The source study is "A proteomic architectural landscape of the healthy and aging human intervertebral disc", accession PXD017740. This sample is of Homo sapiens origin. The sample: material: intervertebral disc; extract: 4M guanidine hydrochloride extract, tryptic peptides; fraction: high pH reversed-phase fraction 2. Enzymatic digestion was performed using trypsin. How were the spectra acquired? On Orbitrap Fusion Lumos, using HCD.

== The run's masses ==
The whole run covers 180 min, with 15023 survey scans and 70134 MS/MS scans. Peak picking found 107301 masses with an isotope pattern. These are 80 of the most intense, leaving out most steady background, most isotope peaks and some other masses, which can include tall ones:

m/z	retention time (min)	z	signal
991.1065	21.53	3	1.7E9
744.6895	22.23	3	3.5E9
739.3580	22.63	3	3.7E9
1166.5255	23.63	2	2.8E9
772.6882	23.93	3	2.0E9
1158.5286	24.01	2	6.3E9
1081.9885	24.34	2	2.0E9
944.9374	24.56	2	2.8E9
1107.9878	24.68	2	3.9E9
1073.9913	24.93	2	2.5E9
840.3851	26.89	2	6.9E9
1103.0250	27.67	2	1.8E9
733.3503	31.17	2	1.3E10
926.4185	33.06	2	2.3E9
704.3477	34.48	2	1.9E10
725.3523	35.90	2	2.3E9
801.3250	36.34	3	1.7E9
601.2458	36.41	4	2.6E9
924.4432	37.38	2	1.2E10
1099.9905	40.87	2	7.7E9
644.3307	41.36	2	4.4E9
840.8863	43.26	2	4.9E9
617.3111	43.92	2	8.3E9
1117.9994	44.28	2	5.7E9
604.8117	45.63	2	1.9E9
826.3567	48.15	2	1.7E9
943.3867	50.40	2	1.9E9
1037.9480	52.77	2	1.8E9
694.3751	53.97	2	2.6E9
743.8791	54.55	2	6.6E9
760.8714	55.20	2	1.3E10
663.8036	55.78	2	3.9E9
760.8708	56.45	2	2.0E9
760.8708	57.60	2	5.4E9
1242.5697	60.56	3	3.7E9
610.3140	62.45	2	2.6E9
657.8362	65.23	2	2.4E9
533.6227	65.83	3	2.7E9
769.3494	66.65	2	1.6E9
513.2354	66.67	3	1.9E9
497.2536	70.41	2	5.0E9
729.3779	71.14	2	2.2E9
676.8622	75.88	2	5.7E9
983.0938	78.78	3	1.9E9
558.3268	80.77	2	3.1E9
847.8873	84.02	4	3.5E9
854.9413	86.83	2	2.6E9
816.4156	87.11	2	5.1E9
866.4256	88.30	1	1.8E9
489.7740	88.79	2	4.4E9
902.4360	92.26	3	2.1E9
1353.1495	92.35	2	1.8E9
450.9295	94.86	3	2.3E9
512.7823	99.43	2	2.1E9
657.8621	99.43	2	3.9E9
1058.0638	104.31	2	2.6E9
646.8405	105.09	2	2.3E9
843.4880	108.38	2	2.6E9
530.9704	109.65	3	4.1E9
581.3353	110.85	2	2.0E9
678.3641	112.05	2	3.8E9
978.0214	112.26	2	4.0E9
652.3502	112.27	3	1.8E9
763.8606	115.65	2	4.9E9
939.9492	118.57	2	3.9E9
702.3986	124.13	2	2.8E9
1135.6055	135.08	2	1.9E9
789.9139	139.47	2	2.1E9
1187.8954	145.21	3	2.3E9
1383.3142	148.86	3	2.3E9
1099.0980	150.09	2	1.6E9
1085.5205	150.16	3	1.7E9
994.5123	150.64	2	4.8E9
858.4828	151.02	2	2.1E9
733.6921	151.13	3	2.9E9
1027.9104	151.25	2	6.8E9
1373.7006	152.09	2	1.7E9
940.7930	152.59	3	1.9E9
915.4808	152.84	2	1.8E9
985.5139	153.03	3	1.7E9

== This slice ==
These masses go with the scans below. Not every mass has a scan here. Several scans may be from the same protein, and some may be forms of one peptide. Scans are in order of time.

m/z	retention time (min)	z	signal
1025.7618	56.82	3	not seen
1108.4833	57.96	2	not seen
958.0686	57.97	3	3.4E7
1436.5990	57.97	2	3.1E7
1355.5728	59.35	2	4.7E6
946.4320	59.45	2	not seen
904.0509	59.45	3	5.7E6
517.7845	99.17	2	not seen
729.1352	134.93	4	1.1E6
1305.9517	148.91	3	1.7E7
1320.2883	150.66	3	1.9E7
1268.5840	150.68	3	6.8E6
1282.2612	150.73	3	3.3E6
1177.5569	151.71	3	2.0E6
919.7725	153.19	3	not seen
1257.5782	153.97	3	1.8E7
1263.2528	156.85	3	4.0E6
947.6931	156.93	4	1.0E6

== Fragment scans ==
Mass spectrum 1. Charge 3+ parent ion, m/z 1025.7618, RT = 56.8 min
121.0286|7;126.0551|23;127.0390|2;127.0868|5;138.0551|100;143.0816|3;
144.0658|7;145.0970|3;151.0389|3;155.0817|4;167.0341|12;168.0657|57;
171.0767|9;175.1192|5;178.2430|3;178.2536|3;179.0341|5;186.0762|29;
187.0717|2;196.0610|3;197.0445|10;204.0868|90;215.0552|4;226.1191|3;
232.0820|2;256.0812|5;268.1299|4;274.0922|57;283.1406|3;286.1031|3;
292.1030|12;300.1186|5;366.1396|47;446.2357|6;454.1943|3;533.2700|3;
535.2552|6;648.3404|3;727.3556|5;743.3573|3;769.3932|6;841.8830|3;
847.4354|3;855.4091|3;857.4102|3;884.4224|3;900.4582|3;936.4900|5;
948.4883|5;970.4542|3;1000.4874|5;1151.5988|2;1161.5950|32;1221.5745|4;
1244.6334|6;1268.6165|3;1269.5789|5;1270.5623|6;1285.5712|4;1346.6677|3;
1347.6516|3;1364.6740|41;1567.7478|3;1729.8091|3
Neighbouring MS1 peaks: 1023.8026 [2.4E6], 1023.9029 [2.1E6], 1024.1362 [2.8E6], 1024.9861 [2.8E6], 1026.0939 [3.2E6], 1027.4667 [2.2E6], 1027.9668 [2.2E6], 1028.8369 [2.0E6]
Peptide: N(HexNAc4Hex5NeuAc1)VTAQIC(cam)IDK
Assignment confidence: high
Source protein: Collagen alpha-1(VI) chain (COL6A1, P12109)
Assignments: 138.0551 ox HexNAc fragment | 204.0868 ox HexNAc | 168.0657 ox HexNAc-2H2O | 274.0922 ox NeuAc-H2O | 366.1396 ox HexHexNAc | 1364.6740 Y1 | 1161.5950 Y0 | 186.0762 ox HexNAc-H2O | 292.1030 ox NeuAc | 144.0658 ox HexNAc fragment | 535.2552 y4 | 948.4883 y8 | 268.1299 y4^2 | 648.3404 y5 | 847.4354 y7 | 1567.7478 Y2 | 900.4582 b8 | 1729.8091 Y3

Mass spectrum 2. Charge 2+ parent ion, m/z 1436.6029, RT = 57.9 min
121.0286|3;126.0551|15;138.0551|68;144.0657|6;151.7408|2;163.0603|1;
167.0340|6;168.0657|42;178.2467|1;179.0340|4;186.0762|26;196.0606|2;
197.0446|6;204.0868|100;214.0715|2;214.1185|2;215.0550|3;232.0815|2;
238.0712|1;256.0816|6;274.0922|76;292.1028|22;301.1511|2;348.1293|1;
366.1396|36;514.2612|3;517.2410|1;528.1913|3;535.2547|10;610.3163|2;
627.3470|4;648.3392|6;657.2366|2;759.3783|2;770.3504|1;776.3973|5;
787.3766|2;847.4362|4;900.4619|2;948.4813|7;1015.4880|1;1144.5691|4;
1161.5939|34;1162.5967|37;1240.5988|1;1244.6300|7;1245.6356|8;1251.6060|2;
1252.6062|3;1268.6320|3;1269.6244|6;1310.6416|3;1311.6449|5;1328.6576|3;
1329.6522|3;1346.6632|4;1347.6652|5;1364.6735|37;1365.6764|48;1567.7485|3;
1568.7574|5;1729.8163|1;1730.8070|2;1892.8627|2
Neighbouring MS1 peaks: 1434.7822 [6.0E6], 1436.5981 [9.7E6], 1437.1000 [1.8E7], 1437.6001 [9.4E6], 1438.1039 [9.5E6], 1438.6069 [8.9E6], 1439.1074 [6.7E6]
Peptide: N(HexNAc3Hex5NeuAc1)VTAQIC(cam)IDK
Assignment confidence: high
Source protein: Collagen alpha-1(VI) chain (COL6A1, P12109)
Assignments: 204.0868 ox HexNAc | 274.0922 ox NeuAc-H2O | 138.0551 ox HexNAc fragment | 1365.6764 Y1 M+1 | 168.0657 ox HexNAc-2H2O | 1364.6735 Y1 | 1162.5967 Y0 M+1 | 366.1396 ox HexHexNAc | 1161.5939 Y0 | 186.0762 ox HexNAc-H2O | 292.1028 ox NeuAc | 535.2547 y4 | 948.4813 y8 | 648.3392 y5 | 144.0657 ox HexNAc fragment | 1568.7574 Y2 M+1 | 776.3973 y6 | 627.3470 b6 | 847.4362 y7 | 1567.7485 Y2 | 514.2612 b5 | 528.1913 ox Hex2HexNAc | 1730.8070 Y3 M+1 | 657.2366 ox HexHexNAcNeuAc | 759.3783 y6-NH3 | 787.3766 b7 | 214.1185 b2 | 900.4619 b8 | 301.1511 int(TAQ) | 610.3163 b6-NH3 | 1015.4880 b9 | 517.2410 y4-H2O | 770.3504 b7-NH3 | 1729.8163 Y3

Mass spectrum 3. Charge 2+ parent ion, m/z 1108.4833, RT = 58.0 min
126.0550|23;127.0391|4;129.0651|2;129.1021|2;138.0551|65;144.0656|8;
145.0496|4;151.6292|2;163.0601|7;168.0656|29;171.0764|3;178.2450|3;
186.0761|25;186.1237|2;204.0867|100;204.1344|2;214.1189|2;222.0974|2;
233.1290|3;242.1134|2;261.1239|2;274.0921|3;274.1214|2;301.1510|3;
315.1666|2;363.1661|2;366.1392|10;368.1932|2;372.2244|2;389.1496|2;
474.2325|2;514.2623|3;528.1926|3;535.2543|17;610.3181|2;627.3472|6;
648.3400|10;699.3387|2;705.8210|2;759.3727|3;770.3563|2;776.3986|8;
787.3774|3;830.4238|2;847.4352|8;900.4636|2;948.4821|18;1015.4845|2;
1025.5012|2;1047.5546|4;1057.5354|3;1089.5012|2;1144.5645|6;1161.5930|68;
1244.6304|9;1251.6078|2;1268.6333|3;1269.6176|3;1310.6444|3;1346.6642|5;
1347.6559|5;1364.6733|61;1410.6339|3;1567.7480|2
Peptide: N(HexNAc2Hex4)VTAQIC(cam)IDK
Assignment confidence: high
Source protein: Collagen alpha-1(VI) chain (COL6A1, P12109)
Assignments: 204.0867 ox HexNAc | 1161.5930 Y0 | 138.0551 ox HexNAc fragment | 1364.6733 Y1 | 168.0656 ox HexNAc-2H2O | 186.0761 ox HexNAc-H2O | 948.4821 y8 | 535.2543 y4 | 366.1392 ox HexHexNAc | 648.3400 y5 | 776.3986 y6 | 847.4352 y7 | 144.0656 ox HexNAc fragment | 627.3472 b6 | 1047.5546 y9 | 514.2623 b5 | 759.3727 y6-NH3 | 787.3774 b7 | 301.1510 int(TAQ) | 528.1926 ox Hex2HexNAc | 214.1189 b2 | 610.3181 b6-NH3 | 900.4636 b8 | 1567.7480 Y2 | 274.1214 int(IC(cam)) | 1015.4845 b9 | 368.1932 b4-H2O | 770.3563 b7-NH3 | 186.1237 a2 | 389.1496 int(C(cam)ID) | 315.1666 b3 | 129.1021 y1-H2O

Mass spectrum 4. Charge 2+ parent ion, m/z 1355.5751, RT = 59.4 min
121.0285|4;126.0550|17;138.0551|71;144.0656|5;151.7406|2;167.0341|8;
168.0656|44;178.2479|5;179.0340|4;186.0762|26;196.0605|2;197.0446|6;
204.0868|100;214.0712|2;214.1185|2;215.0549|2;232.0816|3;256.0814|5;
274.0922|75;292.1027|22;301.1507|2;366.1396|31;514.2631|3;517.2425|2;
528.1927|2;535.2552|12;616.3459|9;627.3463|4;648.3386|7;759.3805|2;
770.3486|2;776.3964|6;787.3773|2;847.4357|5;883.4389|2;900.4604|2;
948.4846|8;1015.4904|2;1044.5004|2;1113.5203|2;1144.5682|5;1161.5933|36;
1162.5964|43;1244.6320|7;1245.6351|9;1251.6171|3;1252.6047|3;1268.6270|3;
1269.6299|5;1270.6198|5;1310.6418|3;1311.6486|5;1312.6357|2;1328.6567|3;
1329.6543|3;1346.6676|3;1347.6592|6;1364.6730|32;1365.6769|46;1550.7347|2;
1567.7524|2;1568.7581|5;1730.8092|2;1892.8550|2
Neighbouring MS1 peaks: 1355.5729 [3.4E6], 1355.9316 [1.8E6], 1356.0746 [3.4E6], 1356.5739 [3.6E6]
Peptide: N(HexNAc3Hex4NeuAc1)VTAQIC(cam)IDK
Assignment confidence: high
Source protein: Collagen alpha-1(VI) chain (COL6A1, P12109)
Assignments: 204.0868 ox HexNAc | 274.0922 ox NeuAc-H2O | 138.0551 ox HexNAc fragment | 1365.6769 Y1 M+1 | 168.0656 ox HexNAc-2H2O | 1162.5964 Y0 M+1 | 1161.5933 Y0 | 1364.6730 Y1 | 366.1396 ox HexHexNAc | 186.0762 ox HexNAc-H2O | 292.1027 ox NeuAc | 535.2552 y4 | 948.4846 y8 | 648.3386 y5 | 776.3964 y6 | 144.0656 ox HexNAc fragment | 847.4357 y7 | 1568.7581 Y2 M+1 | 627.3463 b6 | 514.2631 b5 | 787.3773 b7 | 759.3805 a7 | 1567.7524 Y2 | 770.3486 b7-NH3 | 301.1507 int(TAQ) | 528.1927 ox Hex2HexNAc | 214.1185 b2 | 1015.4904 b9 | 900.4604 b8 | 883.4389 b8-NH3 | 517.2425 y4-H2O

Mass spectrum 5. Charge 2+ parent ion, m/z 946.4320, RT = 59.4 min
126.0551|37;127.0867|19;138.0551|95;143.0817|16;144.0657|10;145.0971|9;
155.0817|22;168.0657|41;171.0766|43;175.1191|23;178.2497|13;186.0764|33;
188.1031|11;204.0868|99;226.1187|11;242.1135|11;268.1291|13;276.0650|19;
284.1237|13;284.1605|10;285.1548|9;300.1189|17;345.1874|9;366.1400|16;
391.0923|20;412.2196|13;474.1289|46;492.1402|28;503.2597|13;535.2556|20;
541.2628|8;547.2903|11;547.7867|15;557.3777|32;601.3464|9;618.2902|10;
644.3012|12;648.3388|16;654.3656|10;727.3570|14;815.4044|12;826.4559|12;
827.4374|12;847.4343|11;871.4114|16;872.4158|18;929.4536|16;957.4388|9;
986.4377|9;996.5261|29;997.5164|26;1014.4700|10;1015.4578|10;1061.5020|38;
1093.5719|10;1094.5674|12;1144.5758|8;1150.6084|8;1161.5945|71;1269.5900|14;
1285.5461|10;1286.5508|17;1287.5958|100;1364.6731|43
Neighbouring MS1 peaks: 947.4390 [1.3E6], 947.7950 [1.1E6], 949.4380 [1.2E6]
Peptide: N(HexNAc2Hex2)VTAQIC(cam)IDK
Assignment confidence: high
Source protein: Collagen alpha-1(VI) chain (COL6A1, P12109)
Assignments: 204.0868 ox HexNAc | 138.0551 ox HexNAc fragment | 1161.5945 Y0 | 1364.6731 Y1 | 168.0657 ox HexNAc-2H2O | 186.0764 ox HexNAc-H2O | 535.2556 y4 | 648.3388 y5 | 366.1400 ox HexHexNAc | 847.4343 y7 | 144.0657 ox HexNAc fragment

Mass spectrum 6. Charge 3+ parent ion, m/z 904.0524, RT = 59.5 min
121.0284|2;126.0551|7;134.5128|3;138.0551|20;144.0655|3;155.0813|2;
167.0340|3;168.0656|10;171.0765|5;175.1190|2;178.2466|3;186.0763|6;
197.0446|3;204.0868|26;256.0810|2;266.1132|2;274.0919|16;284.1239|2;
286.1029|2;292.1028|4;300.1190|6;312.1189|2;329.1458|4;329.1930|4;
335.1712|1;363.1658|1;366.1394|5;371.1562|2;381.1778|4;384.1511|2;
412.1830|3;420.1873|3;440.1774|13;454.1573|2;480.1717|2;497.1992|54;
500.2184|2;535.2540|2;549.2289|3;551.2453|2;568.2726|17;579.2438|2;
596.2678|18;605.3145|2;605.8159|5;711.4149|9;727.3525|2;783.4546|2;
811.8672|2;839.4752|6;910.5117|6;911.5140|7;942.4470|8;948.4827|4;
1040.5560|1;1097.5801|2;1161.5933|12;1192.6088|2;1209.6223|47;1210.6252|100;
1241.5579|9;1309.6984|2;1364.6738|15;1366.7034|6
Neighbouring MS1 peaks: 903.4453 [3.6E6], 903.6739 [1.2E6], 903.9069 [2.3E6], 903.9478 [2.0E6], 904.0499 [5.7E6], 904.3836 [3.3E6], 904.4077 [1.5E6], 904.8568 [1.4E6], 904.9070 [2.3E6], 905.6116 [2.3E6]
Peptide: N(HexNAc3Hex4NeuAc1)VTAQIC(cam)IDK
Assignment confidence: high
Source protein: Collagen alpha-1(VI) chain (COL6A1, P12109)
Assignments: 204.0868 ox HexNAc | 138.0551 ox HexNAc fragment | 274.0919 ox NeuAc-H2O | 1364.6738 Y1 | 1161.5933 Y0 | 168.0656 ox HexNAc-2H2O | 186.0763 ox HexNAc-H2O | 366.1394 ox HexHexNAc | 948.4827 y8 | 292.1028 ox NeuAc | 144.0655 ox HexNAc fragment | 535.2540 y4

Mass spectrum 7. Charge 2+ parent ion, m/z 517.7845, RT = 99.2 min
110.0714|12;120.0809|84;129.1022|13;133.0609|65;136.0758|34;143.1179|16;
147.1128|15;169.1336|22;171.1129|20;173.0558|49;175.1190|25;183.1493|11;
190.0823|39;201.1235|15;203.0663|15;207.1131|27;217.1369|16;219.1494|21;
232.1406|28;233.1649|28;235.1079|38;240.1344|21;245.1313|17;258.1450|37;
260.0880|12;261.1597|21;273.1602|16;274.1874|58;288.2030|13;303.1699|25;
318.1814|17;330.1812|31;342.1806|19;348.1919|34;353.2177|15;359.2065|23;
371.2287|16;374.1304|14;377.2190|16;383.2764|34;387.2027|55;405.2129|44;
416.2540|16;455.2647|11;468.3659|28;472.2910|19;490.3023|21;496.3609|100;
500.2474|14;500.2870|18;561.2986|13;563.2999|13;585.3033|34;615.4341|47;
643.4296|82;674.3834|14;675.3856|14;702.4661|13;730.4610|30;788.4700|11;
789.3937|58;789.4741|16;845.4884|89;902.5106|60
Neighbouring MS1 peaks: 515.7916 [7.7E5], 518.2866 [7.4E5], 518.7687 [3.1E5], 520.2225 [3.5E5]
Peptide: RLLLFSDGN
Assignment confidence: very high
Source protein: Collagen alpha-1(VI) chain (COL6A1, P12109)
Assignments: 496.3609 b4 | 845.4884 b7 | 120.0809 imm(F) | 643.4296 b5 | 133.0609 y1 | 902.5106 b8 | 173.0558 y2-NH3 | 615.4341 a5 | 190.0823 y2 | 383.2764 b3 | 348.1919 int(LFS) | 330.1812 int(LFS-H2O) | 730.4610 b6 | 468.3659 a4 | 374.1304 y4-H2O | 702.4661 a6 | 260.0880 int(SDG)

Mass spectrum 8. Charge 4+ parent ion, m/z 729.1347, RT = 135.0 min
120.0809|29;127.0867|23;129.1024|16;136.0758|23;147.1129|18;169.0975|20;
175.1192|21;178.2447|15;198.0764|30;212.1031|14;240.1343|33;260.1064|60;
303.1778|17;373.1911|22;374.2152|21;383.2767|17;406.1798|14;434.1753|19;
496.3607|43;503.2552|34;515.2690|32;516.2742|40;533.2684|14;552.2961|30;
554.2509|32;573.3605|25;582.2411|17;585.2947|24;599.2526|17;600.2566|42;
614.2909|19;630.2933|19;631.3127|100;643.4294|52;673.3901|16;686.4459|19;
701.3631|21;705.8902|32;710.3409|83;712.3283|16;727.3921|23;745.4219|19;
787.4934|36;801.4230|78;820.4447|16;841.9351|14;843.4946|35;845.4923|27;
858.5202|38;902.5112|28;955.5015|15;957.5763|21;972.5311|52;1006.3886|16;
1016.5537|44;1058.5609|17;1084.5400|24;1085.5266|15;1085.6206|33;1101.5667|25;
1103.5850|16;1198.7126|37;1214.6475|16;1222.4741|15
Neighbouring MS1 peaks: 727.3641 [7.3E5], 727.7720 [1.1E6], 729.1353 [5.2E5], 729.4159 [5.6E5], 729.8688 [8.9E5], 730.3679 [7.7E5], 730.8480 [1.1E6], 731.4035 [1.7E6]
Relative to scan 7, the neutral mass is about 1878.96 Da heavier. Recurring here: scan 7's b3, b4, b5, b7 and b8.
Peptide: RLLLFSDGNSQGATPAAIEK(carb)AVQEAQR
Assignment confidence: high
Source protein: Collagen alpha-1(VI) chain (COL6A1, P12109)
Assignments: 631.3127 y5 | 801.4230 y7 | 972.5311 y8 | 643.4294 b5 | 1016.5537 b9 | 496.3607 b4 | 503.2552 y4 | 240.1343 int(PAA) | 552.2961 b10^2 | 120.0809 imm(F) | 902.5112 b8 | 845.4923 b7 | 1101.5667 y9 | 1084.5400 y9-NH3 | 127.0867 b2-NH3^2 | 727.3921 y13^2 | 374.2152 y3 | 175.1192 y1 | 169.0975 int(PA) | 614.2909 y5-NH3 | 383.2767 b3 | 303.1778 y2 | 1103.5850 b10 | 1214.6475 y10 | 955.5015 y8-NH3

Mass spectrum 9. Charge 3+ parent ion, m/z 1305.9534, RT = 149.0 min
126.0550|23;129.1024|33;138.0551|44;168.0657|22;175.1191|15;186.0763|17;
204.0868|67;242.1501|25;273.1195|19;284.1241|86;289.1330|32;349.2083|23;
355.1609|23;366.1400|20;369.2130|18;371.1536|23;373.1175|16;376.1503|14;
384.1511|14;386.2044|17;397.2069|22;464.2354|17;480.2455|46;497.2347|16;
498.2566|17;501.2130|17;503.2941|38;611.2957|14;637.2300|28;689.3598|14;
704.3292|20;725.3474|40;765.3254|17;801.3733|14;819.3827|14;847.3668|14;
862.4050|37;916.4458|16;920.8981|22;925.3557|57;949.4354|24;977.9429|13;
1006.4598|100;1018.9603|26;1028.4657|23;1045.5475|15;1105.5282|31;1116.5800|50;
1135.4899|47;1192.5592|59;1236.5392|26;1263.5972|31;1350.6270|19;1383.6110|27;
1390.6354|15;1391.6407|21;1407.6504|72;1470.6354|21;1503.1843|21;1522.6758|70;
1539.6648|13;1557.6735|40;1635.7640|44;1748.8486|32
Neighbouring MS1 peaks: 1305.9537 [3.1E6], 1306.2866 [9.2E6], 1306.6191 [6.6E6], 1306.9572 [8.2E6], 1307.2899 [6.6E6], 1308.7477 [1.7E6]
Peptide: KC(cam)PDYTC(cam)PITFSSPADITILLDGSASVGSHNFDTTK
Assignment confidence: very high
Source protein: Collagen alpha-1(VI) chain (COL6A1, P12109)
Assignments: 1006.4598 y9 | 284.1241 int(PAD) | 1407.6504 y14 | 1522.6758 y15 | 1192.5592 y11 | 925.3557 b7 | 1135.4899 b9 | 1635.7640 y16 | 725.3474 y6 | 1557.6735 b13 | 862.4050 y7 | 129.1024 y1-H2O | 1748.8486 y17 | 289.1330 b2 | 1263.5972 y12 | 1105.5282 y10 | 637.2300 int(PDYTC(cam)) | 1383.6110 b11 | 1236.5392 b10 | 1018.9603 b18-H2O^2 | 949.4354 y8 | 349.2083 y3 | 371.1536 int(SPAD) | 920.8981 b16^2 | 397.2069 int(PADI) | 1391.6407 y14-NH3 M+1 | 1470.6354 b12 | 704.3292 y14^2 | 1350.6270 y13 | 464.2354 y4 | 765.3254 b6 | 498.2566 int(PADIT) | 501.2130 b4 | 373.1175 int(C(cam)PD) | 1390.6354 y14-NH3 | 376.1503 int(PDY) | 1539.6648 b13-H2O

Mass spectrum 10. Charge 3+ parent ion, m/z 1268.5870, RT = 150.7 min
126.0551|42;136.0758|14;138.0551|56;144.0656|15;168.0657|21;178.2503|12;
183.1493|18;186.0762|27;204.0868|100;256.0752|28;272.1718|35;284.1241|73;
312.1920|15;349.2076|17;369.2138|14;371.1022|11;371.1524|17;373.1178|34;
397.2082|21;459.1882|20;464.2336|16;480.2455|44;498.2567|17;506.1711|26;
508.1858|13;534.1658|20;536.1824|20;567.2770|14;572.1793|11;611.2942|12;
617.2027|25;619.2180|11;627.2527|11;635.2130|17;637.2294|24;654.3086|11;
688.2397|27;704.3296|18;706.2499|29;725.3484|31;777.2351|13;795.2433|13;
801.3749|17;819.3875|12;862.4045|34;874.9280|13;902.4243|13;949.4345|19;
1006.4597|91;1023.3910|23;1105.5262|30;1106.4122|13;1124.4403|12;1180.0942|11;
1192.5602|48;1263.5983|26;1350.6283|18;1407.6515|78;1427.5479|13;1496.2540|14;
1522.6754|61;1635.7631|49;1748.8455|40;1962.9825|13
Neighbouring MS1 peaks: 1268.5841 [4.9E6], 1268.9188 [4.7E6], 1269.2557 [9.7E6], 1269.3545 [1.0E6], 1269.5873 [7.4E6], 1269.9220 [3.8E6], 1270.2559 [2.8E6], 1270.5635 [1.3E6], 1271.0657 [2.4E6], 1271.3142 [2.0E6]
Relative to scan 9, the neutral mass is about 112.10 Da lighter. Shared peaks include scan 9's y11, y12, y13, y14, y14^2, y15, y16 and y17. Shifted by that mass: that scan's b9 to 1023.3910 (b8 here), b10 to 1124.4403 (b9 here).
Peptide: C(cam)PDYTC(cam)P(ox)ITFSSPADITILLDGSASVGSHNFDTTK
Assignment confidence: low
Not ruled out: C(cam)P(ox)DYTC(cam)PITFSSPADITILLDGSASVGSHNFDTTK - very low
Localization is not certain.
Source protein: Collagen alpha-1(VI) chain (COL6A1, P12109), if the peptide is right
Assignments, assuming the first: 1006.4597 y9 | 1407.6515 y14 | 284.1241 int(PAD) | 1522.6754 y15 | 1635.7631 y16 | 1192.5602 y11 | 1748.8455 y17 | 862.4045 y7 | 373.1178 b3 | 725.3484 y6 | 1105.5262 y10 | 1263.5983 y12 | 637.2294 b5 | 1023.3910 b8 | 397.2082 int(PADI) | 536.1824 b4 | 949.4345 y8 | 1350.6283 y13 | 704.3296 y14^2 | 498.2567 int(PADIT) | 349.2076 y3 | 464.2336 y4 | 136.0758 imm(Y) | 1962.9825 y19 | 874.9280 y17^2 | 508.1858 a4 | 1124.4403 b9 | 619.2180 b5-H2O | 1180.0942 y23^2

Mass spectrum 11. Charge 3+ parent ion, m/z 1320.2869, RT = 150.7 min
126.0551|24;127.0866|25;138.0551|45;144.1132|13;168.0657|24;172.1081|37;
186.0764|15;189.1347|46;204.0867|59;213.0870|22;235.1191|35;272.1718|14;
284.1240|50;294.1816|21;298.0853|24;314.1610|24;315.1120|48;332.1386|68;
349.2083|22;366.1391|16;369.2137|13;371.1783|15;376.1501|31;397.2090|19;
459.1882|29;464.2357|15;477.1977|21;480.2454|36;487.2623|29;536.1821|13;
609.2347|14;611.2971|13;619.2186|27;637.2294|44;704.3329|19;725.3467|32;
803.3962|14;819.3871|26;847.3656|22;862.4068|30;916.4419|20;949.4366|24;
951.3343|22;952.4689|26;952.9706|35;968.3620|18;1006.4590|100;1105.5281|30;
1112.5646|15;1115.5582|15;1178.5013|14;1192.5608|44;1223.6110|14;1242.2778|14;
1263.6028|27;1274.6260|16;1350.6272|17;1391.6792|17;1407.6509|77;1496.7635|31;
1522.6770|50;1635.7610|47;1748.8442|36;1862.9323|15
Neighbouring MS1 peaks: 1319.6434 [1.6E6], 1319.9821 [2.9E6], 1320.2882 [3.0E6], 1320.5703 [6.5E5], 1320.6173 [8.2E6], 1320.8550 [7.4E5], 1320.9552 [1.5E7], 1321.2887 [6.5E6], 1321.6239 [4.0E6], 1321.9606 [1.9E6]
Compared with scan 9, the neutral mass is about 43.00 Da heavier. Recurring here: scan 9's y11, y12, y13, y14, y14^2, y15, y16 and y17. Moved by the same mass: scan 9's b2 to 332.1386, b7 to 968.3620, b9 to 1178.5013.
Peptide: (carb)-KC(cam)PDYTC(cam)PITFSSPADITILLDGSASVGSHNFDTTK
Assignment confidence: moderate
Not ruled out: K(carb)C(cam)PDYTC(cam)PITFSSPADITILLDGSASVGSHNFDTTK - very low
Localization is not certain.
Source protein: Collagen alpha-1(VI) chain (COL6A1, P12109)
Assignments, assuming the first: 1006.4590 y9 | 1407.6509 y14 | 332.1386 b2 | 284.1240 int(PAD) | 1522.6770 y15 | 315.1120 b2-NH3 | 1635.7610 y16 | 1192.5608 y11 | 637.2294 int(PDYTC(cam)) | 172.1081 b1 | 1748.8442 y17 | 725.3467 y6 | 376.1501 int(PDY) | 862.4068 y7 | 1105.5281 y10 | 1263.6028 y12 | 949.4366 y8 | 213.0870 int(PD) | 349.2083 y3 | 951.3343 b7-NH3 | 477.1977 int(PDYT) | 704.3329 y14^2 | 397.2090 int(PADI) | 968.3620 b7 | 1350.6272 y13 | 464.2357 y4 | 1223.6110 y24^2 | 1178.5013 b9 | 144.1132 a1 | 536.1821 int(C(cam)PDY)

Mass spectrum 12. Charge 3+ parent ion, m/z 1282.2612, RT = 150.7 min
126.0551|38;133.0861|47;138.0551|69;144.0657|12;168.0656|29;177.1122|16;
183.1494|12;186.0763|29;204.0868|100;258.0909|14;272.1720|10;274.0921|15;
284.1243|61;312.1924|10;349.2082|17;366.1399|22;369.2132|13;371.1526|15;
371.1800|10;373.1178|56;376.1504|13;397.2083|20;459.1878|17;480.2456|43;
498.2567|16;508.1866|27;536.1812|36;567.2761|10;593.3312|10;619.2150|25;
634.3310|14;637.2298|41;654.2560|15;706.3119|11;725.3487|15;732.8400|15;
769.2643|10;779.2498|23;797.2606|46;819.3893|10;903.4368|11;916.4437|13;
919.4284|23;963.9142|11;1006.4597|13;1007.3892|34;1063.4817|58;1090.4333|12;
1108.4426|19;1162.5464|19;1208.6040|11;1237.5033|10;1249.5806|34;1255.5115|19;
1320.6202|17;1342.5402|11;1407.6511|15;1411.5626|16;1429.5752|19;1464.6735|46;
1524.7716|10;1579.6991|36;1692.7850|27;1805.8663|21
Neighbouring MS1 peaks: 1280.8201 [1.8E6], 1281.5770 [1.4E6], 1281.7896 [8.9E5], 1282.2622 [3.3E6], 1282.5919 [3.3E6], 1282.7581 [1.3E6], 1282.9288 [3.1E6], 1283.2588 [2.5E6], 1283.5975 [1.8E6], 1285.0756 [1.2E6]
Peptide: C(cam)PDYTC(cam)PITFSSPADITILLDGSASVGSH(cam)NFDTTK
Assignment confidence: high
Source protein: Collagen alpha-1(VI) chain (COL6A1, P12109)
Assignments: 284.1243 int(PAD) | 1063.4817 y9 | 373.1178 b3 | 797.2606 b6 | 1464.6735 y14 | 637.2298 b5 | 1579.6991 y15 | 536.1812 b4 | 1007.3892 b8 | 1249.5806 y11 | 508.1866 a4 | 1692.7850 y16 | 619.2150 b5-H2O | 919.4284 y7 | 779.2498 b6-H2O | 1805.8663 y17 | 397.2083 int(PADI) | 1429.5752 b12 | 1255.5115 b10 | 1162.5464 y10 | 1108.4426 b9 | 1320.6202 y12 | 349.2082 y3 | 1411.5626 b12-H2O | 498.2567 int(PADIT) | 1407.6511 y13 | 725.3487 y6 | 732.8400 y14^2 | 258.0909 b2 | 1006.4597 y8 | 376.1504 int(PDY) | 1090.4333 b9-H2O | 903.4368 y17^2 | 1342.5402 b11 | 1208.6040 y23^2 | 312.1924 int(PIT) | 1524.7716 y29^2 | 1237.5033 b10-H2O | 769.2643 a6

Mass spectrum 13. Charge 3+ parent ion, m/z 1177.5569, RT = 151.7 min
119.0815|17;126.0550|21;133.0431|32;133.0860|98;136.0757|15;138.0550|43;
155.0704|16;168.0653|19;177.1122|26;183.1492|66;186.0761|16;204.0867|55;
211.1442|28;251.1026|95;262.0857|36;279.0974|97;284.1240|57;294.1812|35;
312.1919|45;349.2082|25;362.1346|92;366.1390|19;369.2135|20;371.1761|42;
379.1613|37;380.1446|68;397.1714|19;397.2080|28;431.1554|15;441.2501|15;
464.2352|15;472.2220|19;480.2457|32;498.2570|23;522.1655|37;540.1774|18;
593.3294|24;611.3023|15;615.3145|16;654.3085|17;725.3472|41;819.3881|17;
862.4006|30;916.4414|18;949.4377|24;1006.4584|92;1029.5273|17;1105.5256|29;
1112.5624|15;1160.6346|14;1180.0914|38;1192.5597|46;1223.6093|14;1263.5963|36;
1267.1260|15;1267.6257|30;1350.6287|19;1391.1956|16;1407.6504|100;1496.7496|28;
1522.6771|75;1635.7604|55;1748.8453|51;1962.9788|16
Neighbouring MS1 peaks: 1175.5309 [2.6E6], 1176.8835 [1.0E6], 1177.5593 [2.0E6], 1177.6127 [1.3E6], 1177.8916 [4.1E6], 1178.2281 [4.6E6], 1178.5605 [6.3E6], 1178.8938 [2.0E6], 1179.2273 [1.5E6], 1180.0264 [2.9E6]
Relative to scan 9, this peptide measures about 385.19 Da lighter. Recurring here: that scan's y10, y11, y12, y13, y14, y15, y16 and y17. Shifted by that mass: that scan's b6 to 380.1446 (b3 here), b7 to 540.1774 (b4 here).
Peptide: DYTC(cam)PITFSSPADITILLDGSASVGSHNFDTTK
Assignment confidence: very high
Source protein: Collagen alpha-1(VI) chain (COL6A1, P12109)
Assignments: 1407.6504 y14 | 279.0974 b2 | 251.1026 a2 | 1006.4584 y9 | 362.1346 b3-H2O | 1522.6771 y15 | 380.1446 b3 | 183.1492 int(PI-CO) | 284.1240 int(PAD) | 1635.7604 y16 | 1748.8453 y17 | 1192.5597 y11 | 312.1919 int(PIT) | 371.1761 int(C(cam)PI) | 725.3472 y6 | 1180.0914 y23^2 | 522.1655 b4-H2O | 1263.5963 y12 | 262.0857 int(TC(cam)) | 294.1812 int(PIT-H2O) | 133.0431 imm(C(cam)) | 1267.6257 y25^2 M+1 | 862.4006 y7 | 1105.5256 y10 | 211.1442 int(PI) | 397.2080 int(PADI) | 349.2082 y3 | 949.4377 y8 | 498.2570 int(PADIT) | 1350.6287 y13 | 472.2220 int(TC(cam)PI) | 540.1774 b4 | 1029.5273 y20-H2O^2 | 1962.9788 y19 | 1267.1260 y25^2 | 136.0757 imm(Y) | 464.2352 y4 | 611.3023 y5 | 1223.6093 y24^2

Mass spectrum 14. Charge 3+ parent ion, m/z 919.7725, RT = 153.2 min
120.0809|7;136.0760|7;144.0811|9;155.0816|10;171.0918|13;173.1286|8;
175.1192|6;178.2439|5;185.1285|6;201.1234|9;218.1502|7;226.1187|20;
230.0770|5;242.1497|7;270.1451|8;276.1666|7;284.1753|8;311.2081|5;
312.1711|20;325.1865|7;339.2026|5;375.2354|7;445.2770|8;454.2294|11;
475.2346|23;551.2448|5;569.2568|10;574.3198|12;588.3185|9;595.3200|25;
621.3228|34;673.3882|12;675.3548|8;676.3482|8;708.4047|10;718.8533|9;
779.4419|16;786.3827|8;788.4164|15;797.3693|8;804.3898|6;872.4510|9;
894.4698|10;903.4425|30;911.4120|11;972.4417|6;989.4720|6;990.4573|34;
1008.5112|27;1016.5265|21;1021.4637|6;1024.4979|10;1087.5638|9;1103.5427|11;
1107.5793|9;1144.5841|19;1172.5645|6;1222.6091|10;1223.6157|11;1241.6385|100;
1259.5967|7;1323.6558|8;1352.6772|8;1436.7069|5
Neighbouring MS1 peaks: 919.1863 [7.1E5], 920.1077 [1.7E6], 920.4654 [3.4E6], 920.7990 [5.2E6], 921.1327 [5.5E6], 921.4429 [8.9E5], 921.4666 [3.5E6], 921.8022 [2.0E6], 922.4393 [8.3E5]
Peptide: LASAVDAMDFINDATDVNDALGYVTR
Assignment confidence: very high
Source protein: Collagen alpha-1(VI) chain (COL6A1, P12109)
Assignments: 1008.5112 y9 | 595.3200 y5 | 779.4419 y7 | 1223.6157 y11 M+1 | 708.4047 y6 | 1222.6091 y11 | 894.4698 y8 | 1107.5793 y10 | 1323.6558 y12 | 276.1666 y2 | 375.2354 y3 | 325.1865 b4-H2O | 120.0809 imm(F) | 136.0760 imm(Y) | 242.1497 int(ALG) | 175.1192 y1 | 1021.4637 b10 | 185.1285 b2

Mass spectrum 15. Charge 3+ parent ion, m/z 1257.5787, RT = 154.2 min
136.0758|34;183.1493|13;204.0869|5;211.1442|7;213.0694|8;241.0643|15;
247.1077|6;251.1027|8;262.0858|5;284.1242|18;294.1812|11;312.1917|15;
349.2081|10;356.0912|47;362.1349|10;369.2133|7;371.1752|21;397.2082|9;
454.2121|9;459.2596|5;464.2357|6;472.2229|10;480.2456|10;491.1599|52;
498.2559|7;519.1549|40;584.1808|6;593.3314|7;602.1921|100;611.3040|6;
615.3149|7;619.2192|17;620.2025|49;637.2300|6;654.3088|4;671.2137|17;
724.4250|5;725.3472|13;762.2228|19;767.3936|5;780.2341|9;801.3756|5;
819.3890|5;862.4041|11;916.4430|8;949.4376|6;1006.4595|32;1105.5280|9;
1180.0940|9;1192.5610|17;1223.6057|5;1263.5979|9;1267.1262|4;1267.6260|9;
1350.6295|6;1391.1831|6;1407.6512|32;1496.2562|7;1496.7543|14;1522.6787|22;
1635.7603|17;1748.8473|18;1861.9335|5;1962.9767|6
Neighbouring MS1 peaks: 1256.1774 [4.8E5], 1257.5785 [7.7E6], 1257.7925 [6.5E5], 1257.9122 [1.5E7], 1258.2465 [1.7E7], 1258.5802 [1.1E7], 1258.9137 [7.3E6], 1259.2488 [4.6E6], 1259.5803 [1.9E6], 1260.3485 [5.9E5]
Compared with scan 9, this peptide measures about 145.12 Da lighter. Recurring here: that scan's y10, y11, y12, y13, y14, y15, y16 and y17. Shifted by that mass: that scan's b4 to 356.0912 (b3 here), b6 to 620.2025 (b5 here), b7 to 780.2341 (b6 here).
Peptide: C(pyrocam)PDYTC(cam)PITFSSPADITILLDGSASVGSHNFDTTK
Assignment confidence: moderate
Source protein: Collagen alpha-1(VI) chain (COL6A1, P12109), if the peptide is right
Assignments: 602.1921 b5-H2O | 491.1599 a4 | 620.2025 b5 | 356.0912 b3 | 519.1549 b4 | 136.0758 imm(Y) | 1006.4595 y9 | 1407.6512 y14 | 1522.6787 y15 | 371.1752 int(C(cam)PI) | 762.2228 b6-H2O | 284.1242 int(PAD) | 1748.8473 y17 | 1192.5610 y11 | 1635.7603 y16 | 312.1917 int(PIT) | 241.0643 b2 | 1496.7543 y29^2 M+1 | 725.3472 y6 | 183.1493 int(PI-CO) | 862.4041 y7 | 294.1812 int(PIT-H2O) | 349.2081 y3 | 472.2229 int(TC(cam)PI) | 780.2341 b6 | 1105.5280 y10 | 1263.5979 y12 | 397.2082 int(PADI) | 1180.0940 y23^2 | 1267.6260 y25^2 M+1 | 213.0694 a2 | 498.2559 int(PADIT) | 1496.2562 y29^2 | 211.1442 int(PI) | 1350.6295 y13 | 464.2357 y4 | 637.2300 int(PDYTC(cam)) | 949.4376 y8 | 1391.1831 y27^2 | 1962.9767 y19 | 611.3040 y5 | 1223.6057 y24^2 | 459.2596 int(PITF) | 1861.9335 y18 | 262.0858 int(TC(cam)) | 1267.1262 y25^2

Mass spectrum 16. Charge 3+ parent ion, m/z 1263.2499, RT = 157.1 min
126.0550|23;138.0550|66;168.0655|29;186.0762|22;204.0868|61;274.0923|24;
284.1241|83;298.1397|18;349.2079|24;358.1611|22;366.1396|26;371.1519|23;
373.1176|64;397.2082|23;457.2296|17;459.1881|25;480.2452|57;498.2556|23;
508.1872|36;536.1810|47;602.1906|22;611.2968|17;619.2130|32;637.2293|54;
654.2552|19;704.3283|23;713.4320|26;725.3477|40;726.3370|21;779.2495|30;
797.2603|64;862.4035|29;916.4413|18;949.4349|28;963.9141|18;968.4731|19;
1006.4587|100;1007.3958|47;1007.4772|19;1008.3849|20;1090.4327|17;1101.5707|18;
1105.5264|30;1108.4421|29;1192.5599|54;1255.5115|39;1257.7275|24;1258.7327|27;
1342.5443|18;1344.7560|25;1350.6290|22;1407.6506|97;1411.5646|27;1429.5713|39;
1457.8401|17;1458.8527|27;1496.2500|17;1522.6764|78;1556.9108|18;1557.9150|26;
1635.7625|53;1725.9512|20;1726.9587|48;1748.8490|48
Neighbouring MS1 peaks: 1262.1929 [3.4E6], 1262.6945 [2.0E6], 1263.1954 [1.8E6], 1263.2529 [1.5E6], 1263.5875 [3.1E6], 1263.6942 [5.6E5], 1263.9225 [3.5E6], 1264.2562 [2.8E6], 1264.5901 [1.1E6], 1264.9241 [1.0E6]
Against scan 12, the neutral mass is about 57.03 Da lighter. Shared peaks include scan 12's b6, b8, b9, b10, b11, b12, y3 and y6. Shifted by that mass: that scan's y7 to 862.4035, y8 to 949.4349, y9 to 1006.4587, y10 to 1105.5264, y11 to 1192.5599.
Peptide: C(cam)PDYTC(cam)PITFSSPADITILLDGSASVGSHNFDTTK
Assignment confidence: high
Source protein: Collagen alpha-1(VI) chain (COL6A1, P12109)
Assignments: 1006.4587 y9 | 1407.6506 y14 | 284.1241 int(PAD) | 1522.6764 y15 | 797.2603 b6 | 373.1176 b3 | 637.2293 b5 | 1192.5599 y11 | 1635.7625 y16 | 1748.8490 y17 | 536.1810 b4 | 1007.3958 b8 | 725.3477 y6 | 1255.5115 b10 | 1429.5713 b12 | 508.1872 a4 | 619.2130 b5-H2O | 779.2495 b6-H2O | 1105.5264 y10 | 862.4035 y7 | 1108.4421 b9 | 949.4349 y8 | 1411.5646 b12-H2O | 349.2079 y3 | 498.2556 int(PADIT) | 704.3283 y14^2 | 397.2082 int(PADI) | 1350.6290 y13 | 1342.5443 b11 | 1090.4327 b9-H2O | 1496.2500 y29^2

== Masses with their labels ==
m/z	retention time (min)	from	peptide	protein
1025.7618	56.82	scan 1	N(HexNAc4Hex5NeuAc1)VTAQIC(cam)IDK	COL6A1
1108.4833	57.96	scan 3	N(HexNAc2Hex4)VTAQIC(cam)IDK	COL6A1
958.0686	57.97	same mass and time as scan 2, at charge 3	N(HexNAc3Hex5NeuAc1)VTAQIC(cam)IDK	COL6A1
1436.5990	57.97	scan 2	N(HexNAc3Hex5NeuAc1)VTAQIC(cam)IDK	COL6A1
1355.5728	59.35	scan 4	N(HexNAc3Hex4NeuAc1)VTAQIC(cam)IDK	COL6A1
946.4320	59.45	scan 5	N(HexNAc2Hex2)VTAQIC(cam)IDK	COL6A1
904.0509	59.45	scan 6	N(HexNAc3Hex4NeuAc1)VTAQIC(cam)IDK	COL6A1
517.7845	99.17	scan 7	RLLLFSDGN	COL6A1
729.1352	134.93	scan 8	RLLLFSDGNSQGATPAAIEK(carb)AVQEAQR	COL6A1
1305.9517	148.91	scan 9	KC(cam)PDYTC(cam)PITFSSPADITILLDGSASVGSHNFDTTK	COL6A1
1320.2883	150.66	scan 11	(carb)-KC(cam)PDYTC(cam)PITFSSPADITILLDGSASVGSHNFDTTK (site uncertain)	COL6A1
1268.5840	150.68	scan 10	C(cam)PDYTC(cam)P(ox)ITFSSPADITILLDGSASVGSHNFDTTK (uncertain)	COL6A1, if the peptide is right
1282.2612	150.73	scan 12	C(cam)PDYTC(cam)PITFSSPADITILLDGSASVGSH(cam)NFDTTK	COL6A1
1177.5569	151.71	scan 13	DYTC(cam)PITFSSPADITILLDGSASVGSHNFDTTK	COL6A1
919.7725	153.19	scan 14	LASAVDAMDFINDATDVNDALGYVTR	COL6A1
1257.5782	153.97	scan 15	C(pyrocam)PDYTC(cam)PITFSSPADITILLDGSASVGSHNFDTTK (uncertain)	COL6A1, if the peptide is right
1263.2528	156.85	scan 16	C(cam)PDYTC(cam)PITFSSPADITILLDGSASVGSHNFDTTK	COL6A1
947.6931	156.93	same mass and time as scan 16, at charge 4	C(cam)PDYTC(cam)PITFSSPADITILLDGSASVGSHNFDTTK	COL6A1

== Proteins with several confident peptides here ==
- Scans 1, 2, 3, 4, 5, 6, 7, 8, 9, 11, 12, 13, 14 and 16: 7 peptides of Collagen alpha-1(VI) chain (COL6A1, P12109). These scans cover residues 804-849, 900-925 and 938-964 of its 1028 residues. Scans 10 and 15 may belong here too.